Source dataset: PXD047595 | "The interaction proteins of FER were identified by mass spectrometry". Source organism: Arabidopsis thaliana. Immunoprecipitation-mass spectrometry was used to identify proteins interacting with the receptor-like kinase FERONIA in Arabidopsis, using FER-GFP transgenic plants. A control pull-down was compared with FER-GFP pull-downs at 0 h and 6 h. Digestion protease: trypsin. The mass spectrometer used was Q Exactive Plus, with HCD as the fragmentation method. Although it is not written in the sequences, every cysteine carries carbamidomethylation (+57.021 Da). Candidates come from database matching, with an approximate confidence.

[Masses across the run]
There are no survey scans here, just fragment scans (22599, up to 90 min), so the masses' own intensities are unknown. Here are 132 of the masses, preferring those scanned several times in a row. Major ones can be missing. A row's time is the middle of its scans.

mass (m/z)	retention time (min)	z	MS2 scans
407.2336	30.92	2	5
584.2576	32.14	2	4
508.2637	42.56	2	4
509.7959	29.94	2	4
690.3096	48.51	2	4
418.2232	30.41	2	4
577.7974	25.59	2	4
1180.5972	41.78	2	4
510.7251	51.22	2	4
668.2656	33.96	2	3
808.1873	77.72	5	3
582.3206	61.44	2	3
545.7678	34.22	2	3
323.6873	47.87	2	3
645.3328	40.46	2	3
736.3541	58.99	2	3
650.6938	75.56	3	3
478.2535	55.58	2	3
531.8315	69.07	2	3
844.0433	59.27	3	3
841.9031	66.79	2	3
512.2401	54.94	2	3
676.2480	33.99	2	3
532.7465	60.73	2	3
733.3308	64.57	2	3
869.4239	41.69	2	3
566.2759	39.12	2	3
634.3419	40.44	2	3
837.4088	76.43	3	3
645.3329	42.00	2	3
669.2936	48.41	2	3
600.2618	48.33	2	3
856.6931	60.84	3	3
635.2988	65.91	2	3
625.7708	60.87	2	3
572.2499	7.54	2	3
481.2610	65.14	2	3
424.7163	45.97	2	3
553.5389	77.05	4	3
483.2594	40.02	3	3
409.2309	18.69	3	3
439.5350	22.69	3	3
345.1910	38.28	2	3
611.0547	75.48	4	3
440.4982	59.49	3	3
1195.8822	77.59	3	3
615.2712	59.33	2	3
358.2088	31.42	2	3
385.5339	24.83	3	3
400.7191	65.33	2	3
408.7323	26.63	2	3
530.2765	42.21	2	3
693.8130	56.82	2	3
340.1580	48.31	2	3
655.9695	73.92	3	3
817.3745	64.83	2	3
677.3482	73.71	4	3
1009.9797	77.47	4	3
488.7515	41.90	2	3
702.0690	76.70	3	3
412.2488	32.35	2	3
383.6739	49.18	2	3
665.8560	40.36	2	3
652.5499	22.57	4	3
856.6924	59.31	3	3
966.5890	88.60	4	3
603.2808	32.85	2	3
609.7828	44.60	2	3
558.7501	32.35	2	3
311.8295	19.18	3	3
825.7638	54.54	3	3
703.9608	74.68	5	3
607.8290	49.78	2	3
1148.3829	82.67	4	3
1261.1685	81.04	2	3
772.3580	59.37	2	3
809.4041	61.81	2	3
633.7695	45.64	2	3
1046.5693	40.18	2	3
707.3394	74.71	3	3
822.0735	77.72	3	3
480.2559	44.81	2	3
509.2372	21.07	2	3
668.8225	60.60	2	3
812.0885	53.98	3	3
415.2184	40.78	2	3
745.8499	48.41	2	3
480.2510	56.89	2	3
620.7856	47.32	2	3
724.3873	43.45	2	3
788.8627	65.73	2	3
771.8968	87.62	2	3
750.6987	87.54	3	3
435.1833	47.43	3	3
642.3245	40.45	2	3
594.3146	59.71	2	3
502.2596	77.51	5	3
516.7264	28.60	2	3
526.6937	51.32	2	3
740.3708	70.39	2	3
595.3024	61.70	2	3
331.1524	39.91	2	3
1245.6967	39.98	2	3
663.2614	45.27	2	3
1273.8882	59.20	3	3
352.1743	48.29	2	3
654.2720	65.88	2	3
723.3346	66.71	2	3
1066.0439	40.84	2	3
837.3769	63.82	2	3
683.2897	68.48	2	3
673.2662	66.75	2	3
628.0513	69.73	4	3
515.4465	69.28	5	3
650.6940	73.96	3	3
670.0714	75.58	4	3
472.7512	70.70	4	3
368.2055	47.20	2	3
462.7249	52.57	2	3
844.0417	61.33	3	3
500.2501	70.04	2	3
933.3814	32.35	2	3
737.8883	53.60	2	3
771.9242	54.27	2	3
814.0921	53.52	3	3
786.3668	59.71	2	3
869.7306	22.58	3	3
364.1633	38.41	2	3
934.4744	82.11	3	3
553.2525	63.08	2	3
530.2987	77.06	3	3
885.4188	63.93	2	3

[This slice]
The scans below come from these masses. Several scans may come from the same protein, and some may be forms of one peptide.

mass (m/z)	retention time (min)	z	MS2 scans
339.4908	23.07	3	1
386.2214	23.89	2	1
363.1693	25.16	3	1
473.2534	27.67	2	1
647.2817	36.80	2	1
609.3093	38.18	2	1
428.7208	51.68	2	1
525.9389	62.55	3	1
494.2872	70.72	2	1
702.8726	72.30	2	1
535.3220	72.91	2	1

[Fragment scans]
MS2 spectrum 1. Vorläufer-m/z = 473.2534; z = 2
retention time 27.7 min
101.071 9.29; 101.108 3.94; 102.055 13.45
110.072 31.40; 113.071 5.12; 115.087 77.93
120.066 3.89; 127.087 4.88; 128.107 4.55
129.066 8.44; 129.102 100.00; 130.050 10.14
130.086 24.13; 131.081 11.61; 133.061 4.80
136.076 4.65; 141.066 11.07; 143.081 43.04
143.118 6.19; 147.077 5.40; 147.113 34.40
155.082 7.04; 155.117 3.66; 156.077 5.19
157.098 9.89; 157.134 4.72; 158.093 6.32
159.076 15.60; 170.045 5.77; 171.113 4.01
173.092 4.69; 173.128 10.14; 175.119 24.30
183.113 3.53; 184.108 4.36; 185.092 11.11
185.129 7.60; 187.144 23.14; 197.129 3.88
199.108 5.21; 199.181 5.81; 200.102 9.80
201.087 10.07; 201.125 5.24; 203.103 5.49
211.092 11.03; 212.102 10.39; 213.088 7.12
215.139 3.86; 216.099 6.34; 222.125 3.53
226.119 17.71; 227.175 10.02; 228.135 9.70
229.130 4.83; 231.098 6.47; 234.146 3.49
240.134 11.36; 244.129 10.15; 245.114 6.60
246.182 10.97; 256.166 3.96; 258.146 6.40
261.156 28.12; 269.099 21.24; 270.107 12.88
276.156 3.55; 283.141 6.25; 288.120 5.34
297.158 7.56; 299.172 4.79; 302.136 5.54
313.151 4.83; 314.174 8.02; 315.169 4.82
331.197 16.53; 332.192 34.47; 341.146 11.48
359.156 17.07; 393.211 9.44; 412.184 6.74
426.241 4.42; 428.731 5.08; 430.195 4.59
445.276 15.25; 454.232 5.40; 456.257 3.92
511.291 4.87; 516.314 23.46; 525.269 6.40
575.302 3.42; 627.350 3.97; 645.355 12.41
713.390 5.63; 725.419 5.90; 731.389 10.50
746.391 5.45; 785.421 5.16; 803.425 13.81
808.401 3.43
Proposed sequence: AAGTEAIANK
Probability correct: 0.99
Other contenders: none
Protein: Phosphoglycerate kinase 1, chloroplastic (PGK1, Q9LD57)
Assigned peaks: 101.108: imm K | 102.055: imm E | 115.087: a(2) | 129.102: y(1)-18 | 130.086: y(1)-17 | 143.081: b(2) | 147.113: y(1) | 200.102: b(3) | 244.129: y(2)-17 | 256.166: int(AIA) | 261.156: y(2) | 270.107: int(GTE-18) | 283.141: b(4)-18 | 288.120: int(GTE) | 299.172: int(IAN) | 302.136: int(TEA) | 314.174: y(6)-18^2 | 315.169: y(3)-17 | 332.192: y(3) | 359.156: int(AGTE) | 393.211: y(8)-18^2 | 412.184: b(5)-18 | 428.731: y(9)-18^2 | 430.195: b(5) | 445.276: y(4) | 516.314: y(5) | 627.350: y(6)-18 | 645.355: y(6) | 785.421: y(8)-18 | 803.425: y(8)

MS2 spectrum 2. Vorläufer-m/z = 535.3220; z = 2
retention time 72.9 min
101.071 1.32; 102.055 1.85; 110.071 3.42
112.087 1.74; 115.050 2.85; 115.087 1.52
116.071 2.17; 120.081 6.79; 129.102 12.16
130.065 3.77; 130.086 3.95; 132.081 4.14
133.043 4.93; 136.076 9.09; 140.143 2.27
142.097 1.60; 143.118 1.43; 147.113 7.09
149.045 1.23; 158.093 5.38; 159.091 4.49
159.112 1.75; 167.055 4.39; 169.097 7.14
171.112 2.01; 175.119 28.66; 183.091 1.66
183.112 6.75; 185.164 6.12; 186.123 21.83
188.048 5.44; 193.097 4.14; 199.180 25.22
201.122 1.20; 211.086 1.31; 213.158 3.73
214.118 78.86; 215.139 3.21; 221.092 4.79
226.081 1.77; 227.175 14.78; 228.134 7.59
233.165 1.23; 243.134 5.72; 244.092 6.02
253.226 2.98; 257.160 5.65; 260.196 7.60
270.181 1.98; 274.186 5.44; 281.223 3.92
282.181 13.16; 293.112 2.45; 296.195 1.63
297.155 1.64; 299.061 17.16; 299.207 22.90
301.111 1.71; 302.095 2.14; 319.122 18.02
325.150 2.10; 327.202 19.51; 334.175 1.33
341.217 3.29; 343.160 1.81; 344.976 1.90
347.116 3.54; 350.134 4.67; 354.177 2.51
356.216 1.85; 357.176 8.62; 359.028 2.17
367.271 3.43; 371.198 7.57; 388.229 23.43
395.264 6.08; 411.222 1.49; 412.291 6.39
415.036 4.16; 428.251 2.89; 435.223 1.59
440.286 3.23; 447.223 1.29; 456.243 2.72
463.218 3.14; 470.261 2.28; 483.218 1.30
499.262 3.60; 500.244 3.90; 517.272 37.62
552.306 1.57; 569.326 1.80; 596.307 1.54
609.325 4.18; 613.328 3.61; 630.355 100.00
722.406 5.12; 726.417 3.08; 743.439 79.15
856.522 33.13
Proposed sequence: GGVLLLENVR
Probability correct: 0.99
Other contenders: none
Protein: Phosphoglycerate kinase 1, chloroplastic (PGK1, Q9LD57) (or a close relative)
Assigned peaks: 102.055: imm E | 112.087: imm R-17 | 115.050: b(2) | 158.093: y(1)-17 | 175.119: y(1) | 185.164: int(VL-28) | 186.123: a(3) | 199.180: int(LL-28) | 213.158: int(VL) | 214.118: b(3) | 215.139: int(LE-28) | 226.081: int(EN-18) | 227.175: int(LL) | 243.134: int(LE) | 244.092: int(EN) | 257.160: y(2)-17 | 270.181: int(GVL) | 274.186: y(2) | 299.207: a(4) | 325.150: int(ENV-18) | 327.202: b(4) | 343.160: int(ENV) | 356.216: int(LLE) | 357.176: int(LEN) | 388.229: y(3) | 412.291: a(5) | 440.286: b(5) | 456.243: int(LENV) | 470.261: int(LLEN) | 499.262: y(4)-18 | 500.244: y(4)-17 | 517.272: y(4) | 613.328: y(5)-17 | 630.355: y(5) | 726.417: y(6)-17 | 743.439: y(6) | 856.522: y(7)

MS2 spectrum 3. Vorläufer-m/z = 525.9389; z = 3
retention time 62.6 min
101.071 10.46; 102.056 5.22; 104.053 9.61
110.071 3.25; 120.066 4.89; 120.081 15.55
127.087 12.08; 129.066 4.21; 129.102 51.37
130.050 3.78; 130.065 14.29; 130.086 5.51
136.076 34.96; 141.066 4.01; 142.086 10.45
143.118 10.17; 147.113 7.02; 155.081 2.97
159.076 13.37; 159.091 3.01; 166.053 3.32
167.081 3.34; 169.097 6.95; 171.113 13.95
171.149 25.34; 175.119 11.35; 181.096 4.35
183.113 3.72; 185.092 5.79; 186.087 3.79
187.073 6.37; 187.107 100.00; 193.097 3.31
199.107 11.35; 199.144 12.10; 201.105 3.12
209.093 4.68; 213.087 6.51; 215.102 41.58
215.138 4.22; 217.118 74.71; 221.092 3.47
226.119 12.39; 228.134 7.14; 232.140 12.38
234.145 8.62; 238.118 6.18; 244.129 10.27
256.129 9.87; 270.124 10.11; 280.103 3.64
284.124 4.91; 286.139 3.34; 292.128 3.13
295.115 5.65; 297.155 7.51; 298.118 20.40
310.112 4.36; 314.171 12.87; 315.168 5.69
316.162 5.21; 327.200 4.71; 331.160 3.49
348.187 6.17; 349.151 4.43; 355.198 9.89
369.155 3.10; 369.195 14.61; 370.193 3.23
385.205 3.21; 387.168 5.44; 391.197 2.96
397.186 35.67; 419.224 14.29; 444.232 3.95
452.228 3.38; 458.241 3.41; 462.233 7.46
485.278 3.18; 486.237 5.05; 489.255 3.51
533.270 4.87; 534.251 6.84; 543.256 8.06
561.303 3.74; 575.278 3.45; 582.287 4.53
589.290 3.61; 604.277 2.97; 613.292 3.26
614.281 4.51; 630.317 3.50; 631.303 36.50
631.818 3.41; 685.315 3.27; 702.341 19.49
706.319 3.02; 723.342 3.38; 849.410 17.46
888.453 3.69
Proposed sequence: DVVVADKFAPDANSK
Probability correct: 0.99
Other contenders: none
Protein: Phosphoglycerate kinase 1, chloroplastic (PGK1, Q9LD57)
Assigned peaks: 120.081: imm F | 129.102: y(1)-18 | 130.086: y(1)-17 | 143.118: int(VA-28) | 147.113: y(1) | 159.076: int(AD-28) | 169.097: int(AP) | 171.113: int(VA) | 171.149: int(VV-28) | 185.092: int(PD-28) | 186.087: int(AN) | 187.073: int(AD) | 187.107: a(2) | 199.144: int(VV) | 213.087: int(PD) | 215.102: b(2) | 217.118: y(2)-17 | 234.145: y(2) | 244.129: int(DK) | 284.124: int(APD) | 286.139: int(VAD) | 314.171: b(3) | 315.168: int(ADK) | 331.160: y(3)-17 | 348.187: y(3) | 355.198: b(7)-18^2 | 385.205: int(VVAD) | 391.197: int(DKF) | 419.224: y(4) | 462.233: int(ADKF) | 489.255: y(9)^2 | 534.251: y(5) | 582.287: y(11)^2 | 613.292: y(6)-18 | 614.281: y(6)-17 | 631.303: y(6) | 631.818: y(12)^2 | 685.315: y(7)-17 | 702.341: y(7) | 849.410: y(8)

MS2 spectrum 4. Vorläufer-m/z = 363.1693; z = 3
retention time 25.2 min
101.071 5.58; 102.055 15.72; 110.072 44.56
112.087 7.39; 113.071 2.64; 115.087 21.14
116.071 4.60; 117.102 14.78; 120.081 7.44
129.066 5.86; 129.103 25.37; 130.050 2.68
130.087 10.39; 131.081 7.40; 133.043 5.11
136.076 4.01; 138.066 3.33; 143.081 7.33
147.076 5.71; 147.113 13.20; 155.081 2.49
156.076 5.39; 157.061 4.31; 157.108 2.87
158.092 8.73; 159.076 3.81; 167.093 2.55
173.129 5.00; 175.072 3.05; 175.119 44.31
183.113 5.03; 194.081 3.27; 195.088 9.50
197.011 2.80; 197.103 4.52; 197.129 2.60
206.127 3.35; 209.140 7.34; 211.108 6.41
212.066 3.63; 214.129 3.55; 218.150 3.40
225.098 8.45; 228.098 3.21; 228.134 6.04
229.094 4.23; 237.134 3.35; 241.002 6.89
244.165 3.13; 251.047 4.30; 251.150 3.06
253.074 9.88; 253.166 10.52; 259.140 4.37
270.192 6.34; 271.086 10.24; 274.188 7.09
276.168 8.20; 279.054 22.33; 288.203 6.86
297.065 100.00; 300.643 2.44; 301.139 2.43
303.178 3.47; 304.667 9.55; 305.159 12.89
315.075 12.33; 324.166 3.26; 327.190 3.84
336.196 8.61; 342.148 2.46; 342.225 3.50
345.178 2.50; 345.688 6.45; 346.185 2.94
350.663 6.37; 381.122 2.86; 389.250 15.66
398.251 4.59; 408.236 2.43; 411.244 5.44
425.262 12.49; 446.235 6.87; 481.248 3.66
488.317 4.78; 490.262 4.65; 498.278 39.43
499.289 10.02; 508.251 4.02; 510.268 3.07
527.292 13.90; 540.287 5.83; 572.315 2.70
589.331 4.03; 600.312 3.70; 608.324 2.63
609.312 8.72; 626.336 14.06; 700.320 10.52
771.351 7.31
Proposed sequence: AASSACDHIR
Probability correct: 0.99
Other contenders: none
Protein: Malate dehydrogenase 1, cytoplasmic (MDH1, P93819) (or a close relative)
Assigned peaks: 110.072: imm H | 112.087: imm R-17 | 115.087: a(2) | 133.043: imm C(cam) | 143.081: b(2) | 157.108: y(1)-18 | 158.092: y(1)-17 | 175.119: y(1) | 270.192: y(2)-18 | 288.203: y(2) | 342.148: y(5)-17^2 | 350.663: y(5)^2 | 408.236: y(3)-17 | 425.262: y(3) | 540.287: y(4) | 700.320: y(5) | 771.351: y(6)

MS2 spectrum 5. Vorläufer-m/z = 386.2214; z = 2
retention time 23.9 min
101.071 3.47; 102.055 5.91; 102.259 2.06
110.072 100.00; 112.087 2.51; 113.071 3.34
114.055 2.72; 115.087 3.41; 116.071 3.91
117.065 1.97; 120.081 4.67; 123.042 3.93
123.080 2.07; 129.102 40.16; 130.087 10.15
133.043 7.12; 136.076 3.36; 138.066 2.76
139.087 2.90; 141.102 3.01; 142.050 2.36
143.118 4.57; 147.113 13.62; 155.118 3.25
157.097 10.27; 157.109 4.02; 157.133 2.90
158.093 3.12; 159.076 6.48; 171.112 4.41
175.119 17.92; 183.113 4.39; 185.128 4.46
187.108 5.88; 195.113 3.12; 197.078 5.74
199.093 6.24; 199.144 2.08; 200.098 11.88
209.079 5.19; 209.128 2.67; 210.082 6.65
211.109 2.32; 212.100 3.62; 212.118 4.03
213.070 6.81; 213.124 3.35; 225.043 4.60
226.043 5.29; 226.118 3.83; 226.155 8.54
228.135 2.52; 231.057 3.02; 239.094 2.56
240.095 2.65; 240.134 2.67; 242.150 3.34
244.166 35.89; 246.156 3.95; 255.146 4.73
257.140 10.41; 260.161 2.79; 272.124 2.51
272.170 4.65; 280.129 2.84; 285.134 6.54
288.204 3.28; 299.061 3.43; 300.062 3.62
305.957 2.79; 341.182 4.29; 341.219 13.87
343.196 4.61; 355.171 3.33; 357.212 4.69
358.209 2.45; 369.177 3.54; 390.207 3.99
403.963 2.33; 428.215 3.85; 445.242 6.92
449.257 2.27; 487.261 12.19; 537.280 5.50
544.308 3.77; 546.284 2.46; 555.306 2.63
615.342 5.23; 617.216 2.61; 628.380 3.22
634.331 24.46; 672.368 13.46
Proposed sequence: VGAVSNPK
Probability correct: 0.99
Other contenders: none
Protein: Phosphoglycerate kinase 1, chloroplastic (PGK1, Q9LD57) (or a close relative)
Assigned peaks: 129.102: a(2) | 130.087: y(1)-17 | 139.087: b(2)-18 | 147.113: y(1) | 157.097: b(2) | 226.155: y(2)-18 | 228.135: b(3) | 244.166: y(2) | 341.182: y(3)-17 | 358.209: y(3) | 428.215: y(4)-17 | 445.242: y(4) | 544.308: y(5) | 615.342: y(6) | 672.368: y(7)

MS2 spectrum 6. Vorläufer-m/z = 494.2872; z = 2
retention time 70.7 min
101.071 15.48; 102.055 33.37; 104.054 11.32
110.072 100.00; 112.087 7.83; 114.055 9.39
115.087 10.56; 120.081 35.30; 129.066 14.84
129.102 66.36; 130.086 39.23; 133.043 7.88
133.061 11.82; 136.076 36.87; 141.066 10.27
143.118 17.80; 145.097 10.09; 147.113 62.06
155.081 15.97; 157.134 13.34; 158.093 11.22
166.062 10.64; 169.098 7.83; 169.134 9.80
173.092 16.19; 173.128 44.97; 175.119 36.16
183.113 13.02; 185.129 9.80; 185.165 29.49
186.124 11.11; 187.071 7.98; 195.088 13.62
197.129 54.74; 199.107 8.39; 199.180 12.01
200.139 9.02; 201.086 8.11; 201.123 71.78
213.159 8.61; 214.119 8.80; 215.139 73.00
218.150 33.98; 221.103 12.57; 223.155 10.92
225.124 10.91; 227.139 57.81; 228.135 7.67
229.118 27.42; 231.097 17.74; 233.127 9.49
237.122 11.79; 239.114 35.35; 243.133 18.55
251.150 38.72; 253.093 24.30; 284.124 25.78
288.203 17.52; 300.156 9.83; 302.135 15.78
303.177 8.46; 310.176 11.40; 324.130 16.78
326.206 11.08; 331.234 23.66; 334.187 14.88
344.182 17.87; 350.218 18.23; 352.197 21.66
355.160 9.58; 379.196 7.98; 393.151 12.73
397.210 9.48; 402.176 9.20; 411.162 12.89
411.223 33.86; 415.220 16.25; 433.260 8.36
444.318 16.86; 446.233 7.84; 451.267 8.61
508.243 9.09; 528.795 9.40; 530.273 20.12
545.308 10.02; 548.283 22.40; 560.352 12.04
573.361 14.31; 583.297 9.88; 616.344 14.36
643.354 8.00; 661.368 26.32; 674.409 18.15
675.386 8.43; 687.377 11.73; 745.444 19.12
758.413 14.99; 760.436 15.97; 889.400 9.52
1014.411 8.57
Proposed sequence: ELATELLAK
Probability correct: 0.90
Other contenders: none
Protein: Phosphoglycerate kinase 1, chloroplastic (PGK1, Q9LD57)
Assigned peaks: 102.055: a(1) | 129.102: y(1)-18 | 130.086: y(1)-17 | 147.113: y(1) | 200.139: y(2)-18 | 201.123: y(2)-17 | 215.139: a(2) | 218.150: y(2) | 225.124: b(2)-18 | 243.133: b(2) | 284.124: int(ATE-18) | 302.135: int(ATE) | 331.234: y(3) | 344.182: int(TEL) | 397.210: b(4)-18 | 415.220: b(4) | 444.318: y(4) | 573.361: y(5) | 674.409: y(6) | 745.444: y(7)

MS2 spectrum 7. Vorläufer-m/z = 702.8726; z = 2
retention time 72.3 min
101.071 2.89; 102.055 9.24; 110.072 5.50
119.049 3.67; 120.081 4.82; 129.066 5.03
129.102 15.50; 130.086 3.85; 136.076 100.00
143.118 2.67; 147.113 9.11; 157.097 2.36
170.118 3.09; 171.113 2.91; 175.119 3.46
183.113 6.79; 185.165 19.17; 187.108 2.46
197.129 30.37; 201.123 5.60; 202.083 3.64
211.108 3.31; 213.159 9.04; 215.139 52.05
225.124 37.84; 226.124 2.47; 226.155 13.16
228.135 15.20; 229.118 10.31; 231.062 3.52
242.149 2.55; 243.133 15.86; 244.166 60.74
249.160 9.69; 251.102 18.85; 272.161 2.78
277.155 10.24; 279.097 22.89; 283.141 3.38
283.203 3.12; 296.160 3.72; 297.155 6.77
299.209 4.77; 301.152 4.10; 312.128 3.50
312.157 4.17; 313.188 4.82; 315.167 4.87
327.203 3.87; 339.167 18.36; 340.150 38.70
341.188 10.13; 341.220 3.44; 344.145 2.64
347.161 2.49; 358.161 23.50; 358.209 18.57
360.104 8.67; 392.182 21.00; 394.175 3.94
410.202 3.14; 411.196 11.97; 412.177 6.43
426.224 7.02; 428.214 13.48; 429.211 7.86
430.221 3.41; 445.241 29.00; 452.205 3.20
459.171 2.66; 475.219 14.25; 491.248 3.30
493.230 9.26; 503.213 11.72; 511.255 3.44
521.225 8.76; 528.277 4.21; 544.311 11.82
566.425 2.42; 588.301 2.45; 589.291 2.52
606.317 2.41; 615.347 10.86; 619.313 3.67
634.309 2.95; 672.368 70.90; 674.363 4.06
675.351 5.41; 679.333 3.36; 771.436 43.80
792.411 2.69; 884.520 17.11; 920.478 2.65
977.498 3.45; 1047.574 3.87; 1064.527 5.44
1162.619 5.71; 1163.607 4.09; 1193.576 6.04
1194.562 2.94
Compared with scan 5, the neutral mass is about 633.30 Da heavier. Recurring here: that scan's y(1), y(2), y(3), y(4), y(5), y(6) and y(7).
Proposed sequence: ELDYLVGAVSNPK
Probability correct: 0.99
Other contenders: none
Protein: Phosphoglycerate kinase 1, chloroplastic (PGK1, Q9LD57) (or a close relative)
Assigned peaks: 101.071: int(GA-28) | 102.055: a(1) | 129.066: int(GA) | 129.102: y(1)-18 | 130.086: y(1)-17 | 136.076: imm Y | 143.118: int(AV-28) | 147.113: y(1) | 157.097: int(VG) | 171.113: int(AV) | 185.165: int(LV-28) | 187.108: int(VS) | 201.123: int(LD-28) | 202.083: int(SN) | 213.159: int(LV) | 215.139: a(2) | 225.124: b(2)-18 | 226.155: y(2)-18 | 228.135: int(VGA) | 229.118: int(LD) | 243.133: b(2) | 244.166: y(2) | 249.160: int(YL-28) | 251.102: int(DY-28) | 277.155: int(YL) | 279.097: int(DY) | 283.141: int(VSN-18) | 301.152: int(VSN) | 315.167: int(GAVS) | 327.203: int(VGAV) | 340.150: b(3)-18 | 341.220: int(LVGA) | 358.161: b(3) | 358.209: y(3) | 392.182: int(LDY) | 428.214: y(4)-17 | 445.241: y(4) | 491.248: int(DYLV) | 493.230: a(4) | 503.213: b(4)-18 | 521.225: b(4) | 544.311: y(5) | 606.317: a(5) | 615.347: y(6) | 634.309: b(5) | 672.368: y(7) | 771.436: y(8) | 884.520: y(9) | 1162.619: y(11)

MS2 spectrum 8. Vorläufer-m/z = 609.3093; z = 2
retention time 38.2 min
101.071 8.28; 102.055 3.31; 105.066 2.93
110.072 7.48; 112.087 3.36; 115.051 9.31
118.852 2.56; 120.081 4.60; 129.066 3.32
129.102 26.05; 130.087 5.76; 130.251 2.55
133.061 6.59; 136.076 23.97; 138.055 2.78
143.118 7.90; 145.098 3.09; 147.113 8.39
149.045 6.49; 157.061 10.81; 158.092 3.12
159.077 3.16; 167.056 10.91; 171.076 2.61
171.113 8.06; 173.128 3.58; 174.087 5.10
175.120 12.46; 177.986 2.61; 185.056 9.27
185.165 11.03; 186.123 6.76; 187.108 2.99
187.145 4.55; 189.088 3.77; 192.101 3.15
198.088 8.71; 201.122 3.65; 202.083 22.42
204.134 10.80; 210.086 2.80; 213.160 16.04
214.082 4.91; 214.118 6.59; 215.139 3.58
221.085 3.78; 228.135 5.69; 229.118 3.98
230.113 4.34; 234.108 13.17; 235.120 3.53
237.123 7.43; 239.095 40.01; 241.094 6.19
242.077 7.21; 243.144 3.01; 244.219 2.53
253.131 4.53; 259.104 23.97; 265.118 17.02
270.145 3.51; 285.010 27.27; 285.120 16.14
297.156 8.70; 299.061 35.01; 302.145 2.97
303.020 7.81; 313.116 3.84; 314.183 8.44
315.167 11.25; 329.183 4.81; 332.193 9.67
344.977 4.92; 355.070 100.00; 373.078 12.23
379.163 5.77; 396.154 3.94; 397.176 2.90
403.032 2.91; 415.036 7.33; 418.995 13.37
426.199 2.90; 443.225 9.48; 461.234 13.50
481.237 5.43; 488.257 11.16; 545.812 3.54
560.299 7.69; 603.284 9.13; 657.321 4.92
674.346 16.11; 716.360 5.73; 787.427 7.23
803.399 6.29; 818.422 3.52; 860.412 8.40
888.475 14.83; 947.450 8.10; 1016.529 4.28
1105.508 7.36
Proposed sequence: SNGATLNVEQGK
Probability correct: 0.99
Other contenders: none
Protein: SKS6 (AXX17_At1g38570, A0A178W7S3)
Assigned peaks: 101.071: imm Q | 102.055: imm E | 129.102: y(1)-18 | 130.087: y(1)-17 | 147.113: y(1) | 174.087: a(2) | 185.056: b(2)-17 | 186.123: y(2)-18 | 187.108: y(2)-17 | 202.083: b(2) | 204.134: y(2) | 230.113: int(GAT) | 241.094: b(3)-18 | 242.077: b(3)-17 | 259.104: b(3) | 313.116: b(4)-17 | 314.183: y(3)-18 | 315.167: y(3)-17 | 329.183: int(TLN) | 332.193: y(3) | 443.225: y(4)-18 | 461.234: y(4) | 560.299: y(5) | 657.321: y(6)-17 | 674.346: y(6) | 787.427: y(7) | 888.475: y(8) | 1016.529: y(10)

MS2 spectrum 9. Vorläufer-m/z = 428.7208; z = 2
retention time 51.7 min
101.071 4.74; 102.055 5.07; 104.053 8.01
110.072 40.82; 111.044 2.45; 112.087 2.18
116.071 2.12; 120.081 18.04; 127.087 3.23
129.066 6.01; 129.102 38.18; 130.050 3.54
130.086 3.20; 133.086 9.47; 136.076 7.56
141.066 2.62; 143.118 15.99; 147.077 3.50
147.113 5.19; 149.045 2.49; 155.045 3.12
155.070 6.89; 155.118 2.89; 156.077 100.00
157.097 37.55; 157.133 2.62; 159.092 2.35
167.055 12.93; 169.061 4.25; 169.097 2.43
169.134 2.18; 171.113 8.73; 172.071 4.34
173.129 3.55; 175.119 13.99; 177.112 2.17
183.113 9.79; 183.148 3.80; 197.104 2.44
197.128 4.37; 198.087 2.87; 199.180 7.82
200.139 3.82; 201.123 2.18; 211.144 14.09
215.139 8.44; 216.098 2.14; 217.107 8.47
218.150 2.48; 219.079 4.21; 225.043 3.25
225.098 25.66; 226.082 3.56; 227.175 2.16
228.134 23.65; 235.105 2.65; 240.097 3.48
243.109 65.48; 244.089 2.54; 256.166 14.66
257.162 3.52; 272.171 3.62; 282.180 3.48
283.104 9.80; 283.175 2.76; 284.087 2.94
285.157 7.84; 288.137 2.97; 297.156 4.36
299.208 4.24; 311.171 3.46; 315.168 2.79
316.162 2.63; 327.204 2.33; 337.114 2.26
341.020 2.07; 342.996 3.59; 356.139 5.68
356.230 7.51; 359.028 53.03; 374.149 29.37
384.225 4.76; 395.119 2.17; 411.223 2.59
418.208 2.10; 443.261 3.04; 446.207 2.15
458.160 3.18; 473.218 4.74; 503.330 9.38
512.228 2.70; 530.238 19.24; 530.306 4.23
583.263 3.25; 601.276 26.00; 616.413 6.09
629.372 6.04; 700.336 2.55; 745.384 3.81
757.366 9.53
Proposed sequence: VGVAGVMSH
Probability correct: 0.99
Other contenders: none
Protein: Phosphoglycerate kinase 1, chloroplastic (PGK1, Q9LD57) (or a close relative)
Assigned peaks: 101.071: int(AG-28) | 104.053: imm M | 110.072: imm H | 129.066: int(AG) | 129.102: a(2) | 143.118: int(VA-28) | 156.077: y(1) | 157.097: b(2) | 171.113: int(VA) | 219.079: int(MS) | 225.098: y(2)-18 | 228.134: int(GVA) | 243.109: y(2) | 256.166: b(3) | 285.157: int(GVAG) | 288.137: int(GVM) | 299.208: a(4) | 327.204: b(4) | 356.139: y(3)-18 | 356.230: a(5) | 374.149: y(3) | 384.225: b(5) | 473.218: y(4) | 512.228: y(5)-18 | 530.238: y(5) | 583.263: y(6)-18 | 601.276: y(6) | 757.366: y(8)

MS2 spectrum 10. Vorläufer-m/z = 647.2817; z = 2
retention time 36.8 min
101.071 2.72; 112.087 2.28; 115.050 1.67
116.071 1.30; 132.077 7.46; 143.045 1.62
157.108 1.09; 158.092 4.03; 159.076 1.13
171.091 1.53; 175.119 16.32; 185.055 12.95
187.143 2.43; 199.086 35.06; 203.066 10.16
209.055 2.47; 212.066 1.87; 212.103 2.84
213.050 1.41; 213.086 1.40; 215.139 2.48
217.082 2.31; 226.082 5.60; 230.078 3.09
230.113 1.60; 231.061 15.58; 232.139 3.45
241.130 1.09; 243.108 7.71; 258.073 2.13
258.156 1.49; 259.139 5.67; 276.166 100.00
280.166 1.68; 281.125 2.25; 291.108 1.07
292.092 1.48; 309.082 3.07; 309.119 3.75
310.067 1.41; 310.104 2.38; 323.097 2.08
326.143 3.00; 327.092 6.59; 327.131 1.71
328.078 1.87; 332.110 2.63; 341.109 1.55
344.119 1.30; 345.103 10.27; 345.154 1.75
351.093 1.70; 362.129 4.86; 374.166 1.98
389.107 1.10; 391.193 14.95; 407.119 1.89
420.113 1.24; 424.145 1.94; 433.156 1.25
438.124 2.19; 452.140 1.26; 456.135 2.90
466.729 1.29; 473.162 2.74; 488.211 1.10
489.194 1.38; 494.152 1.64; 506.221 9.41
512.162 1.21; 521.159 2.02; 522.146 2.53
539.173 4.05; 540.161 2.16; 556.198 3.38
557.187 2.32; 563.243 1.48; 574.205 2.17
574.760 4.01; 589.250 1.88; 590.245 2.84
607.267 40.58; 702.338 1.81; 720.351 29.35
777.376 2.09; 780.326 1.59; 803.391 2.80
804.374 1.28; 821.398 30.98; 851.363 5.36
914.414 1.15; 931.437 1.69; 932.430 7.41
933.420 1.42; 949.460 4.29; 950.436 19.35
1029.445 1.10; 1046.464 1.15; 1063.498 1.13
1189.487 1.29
Proposed sequence: DDNQTITDDTR
Probability correct: 0.99
Other contenders: none
Protein: Phosphoglycerate kinase 1, chloroplastic (PGK1, Q9LD57)
Assigned peaks: 101.071: imm Q | 112.087: imm R-17 | 157.108: y(1)-18 | 158.092: y(1)-17 | 175.119: y(1) | 187.143: int(TI-28) | 203.066: a(2) | 212.103: int(QT-18) | 213.050: b(2)-18 | 215.139: int(TI) | 217.082: int(TD) | 230.078: int(DN) | 230.113: int(QT) | 231.061: b(2) | 243.108: int(NQ) | 258.156: y(2)-18 | 259.139: y(2)-17 | 276.166: y(2) | 327.092: b(3)-18 | 328.078: b(3)-17 | 332.110: int(TDD) | 345.103: b(3) | 374.166: y(3)-17 | 391.193: y(3) | 433.156: int(TDDT) | 456.135: b(4)-17 | 473.162: b(4) | 488.211: y(4)-18 | 489.194: y(4)-17 | 506.221: y(4) | 556.198: b(5)-18 | 557.187: b(5)-17 | 574.205: b(5) | 590.245: y(5)-17 | 607.267: y(5) | 702.338: y(6)-18 | 720.351: y(6) | 803.391: y(7)-18 | 804.374: y(7)-17 | 821.398: y(7) | 931.437: y(8)-18 | 932.430: y(8)-17 | 949.460: y(8) | 1046.464: y(9)-17 | 1063.498: y(9)

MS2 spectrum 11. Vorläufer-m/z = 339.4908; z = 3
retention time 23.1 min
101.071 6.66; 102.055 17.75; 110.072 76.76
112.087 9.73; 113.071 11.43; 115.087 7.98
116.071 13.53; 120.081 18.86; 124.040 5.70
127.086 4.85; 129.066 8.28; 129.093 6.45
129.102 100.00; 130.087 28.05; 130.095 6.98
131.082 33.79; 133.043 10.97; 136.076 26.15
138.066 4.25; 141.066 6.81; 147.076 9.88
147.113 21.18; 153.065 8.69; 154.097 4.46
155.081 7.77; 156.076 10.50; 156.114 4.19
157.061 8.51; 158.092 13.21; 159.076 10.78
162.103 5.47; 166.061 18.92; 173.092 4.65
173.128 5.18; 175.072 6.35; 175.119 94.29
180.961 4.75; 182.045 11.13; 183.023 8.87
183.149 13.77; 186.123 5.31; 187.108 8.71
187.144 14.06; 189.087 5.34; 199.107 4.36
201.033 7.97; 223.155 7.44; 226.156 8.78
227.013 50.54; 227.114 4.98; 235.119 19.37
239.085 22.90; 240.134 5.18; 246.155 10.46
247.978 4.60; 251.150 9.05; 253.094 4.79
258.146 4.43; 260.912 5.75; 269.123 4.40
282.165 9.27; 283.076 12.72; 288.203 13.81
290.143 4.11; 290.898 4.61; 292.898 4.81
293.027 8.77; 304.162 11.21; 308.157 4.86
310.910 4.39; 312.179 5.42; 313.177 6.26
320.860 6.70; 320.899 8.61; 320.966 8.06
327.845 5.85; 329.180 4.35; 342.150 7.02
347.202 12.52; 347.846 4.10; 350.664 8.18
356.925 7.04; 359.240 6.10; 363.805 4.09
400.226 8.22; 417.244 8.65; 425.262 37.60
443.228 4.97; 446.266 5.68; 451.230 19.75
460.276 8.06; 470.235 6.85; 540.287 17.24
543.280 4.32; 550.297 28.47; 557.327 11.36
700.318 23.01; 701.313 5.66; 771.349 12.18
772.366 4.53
Compared with scan 4, the neutral mass is about 71.04 Da lighter. Shared peaks include that scan's y(1), y(2), y(3), y(4), y(5), y(5)^2 and y(6).
Proposed sequence: ASSACDHIR
Probability correct: 0.99
Other contenders: none
Protein: Malate dehydrogenase 1, cytoplasmic (MDH1, P93819) (or a close relative)
Assigned peaks: 110.072: imm H | 112.087: imm R-17 | 131.082: a(2) | 133.043: imm C(cam) | 141.066: b(2)-18 | 158.092: y(1)-17 | 159.076: b(2) | 175.119: y(1) | 288.203: y(2) | 342.150: y(5)-17^2 | 350.664: y(5)^2 | 425.262: y(3) | 540.287: y(4) | 700.318: y(5) | 771.349: y(6)

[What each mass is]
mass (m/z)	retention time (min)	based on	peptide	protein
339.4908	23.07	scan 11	ASSACDHIR	MDH1 (or a close relative)
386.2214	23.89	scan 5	VGAVSNPK	PGK1 (or a close relative)
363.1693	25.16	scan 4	AASSACDHIR	MDH1 (or a close relative)
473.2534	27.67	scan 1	AAGTEAIANK	PGK1
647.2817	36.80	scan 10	DDNQTITDDTR	PGK1
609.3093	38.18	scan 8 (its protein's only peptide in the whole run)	SNGATLNVEQGK	SKS6 (A0A178W7S3) (rests on one peptide)
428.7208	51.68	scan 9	VGVAGVMSH	PGK1 (or a close relative)
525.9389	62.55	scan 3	DVVVADKFAPDANSK	PGK1
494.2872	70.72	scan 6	ELATELLAK	PGK1
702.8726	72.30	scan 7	ELDYLVGAVSNPK	PGK1 (or a close relative)
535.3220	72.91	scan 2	GGVLLLENVR	PGK1 (or a close relative)

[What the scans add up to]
- Scans 1, 2, 3, 5, 6, 7, 9 and 10: 8 peptides of Phosphoglycerate kinase 1, chloroplastic (PGK1, Q9LD57). These scans cover residues 106-116, 188-197, 254-266, 324-332, 345-359, 408-417 and 442-450 of its 481 residues. 4 of the peptides could also come from a close relative.
- Scans 4 and 11: 2 peptides of Malate dehydrogenase 1, cytoplasmic (MDH1, P93819). These scans cover residues 247-256 of its 332 residues. Each could also come from a close relative.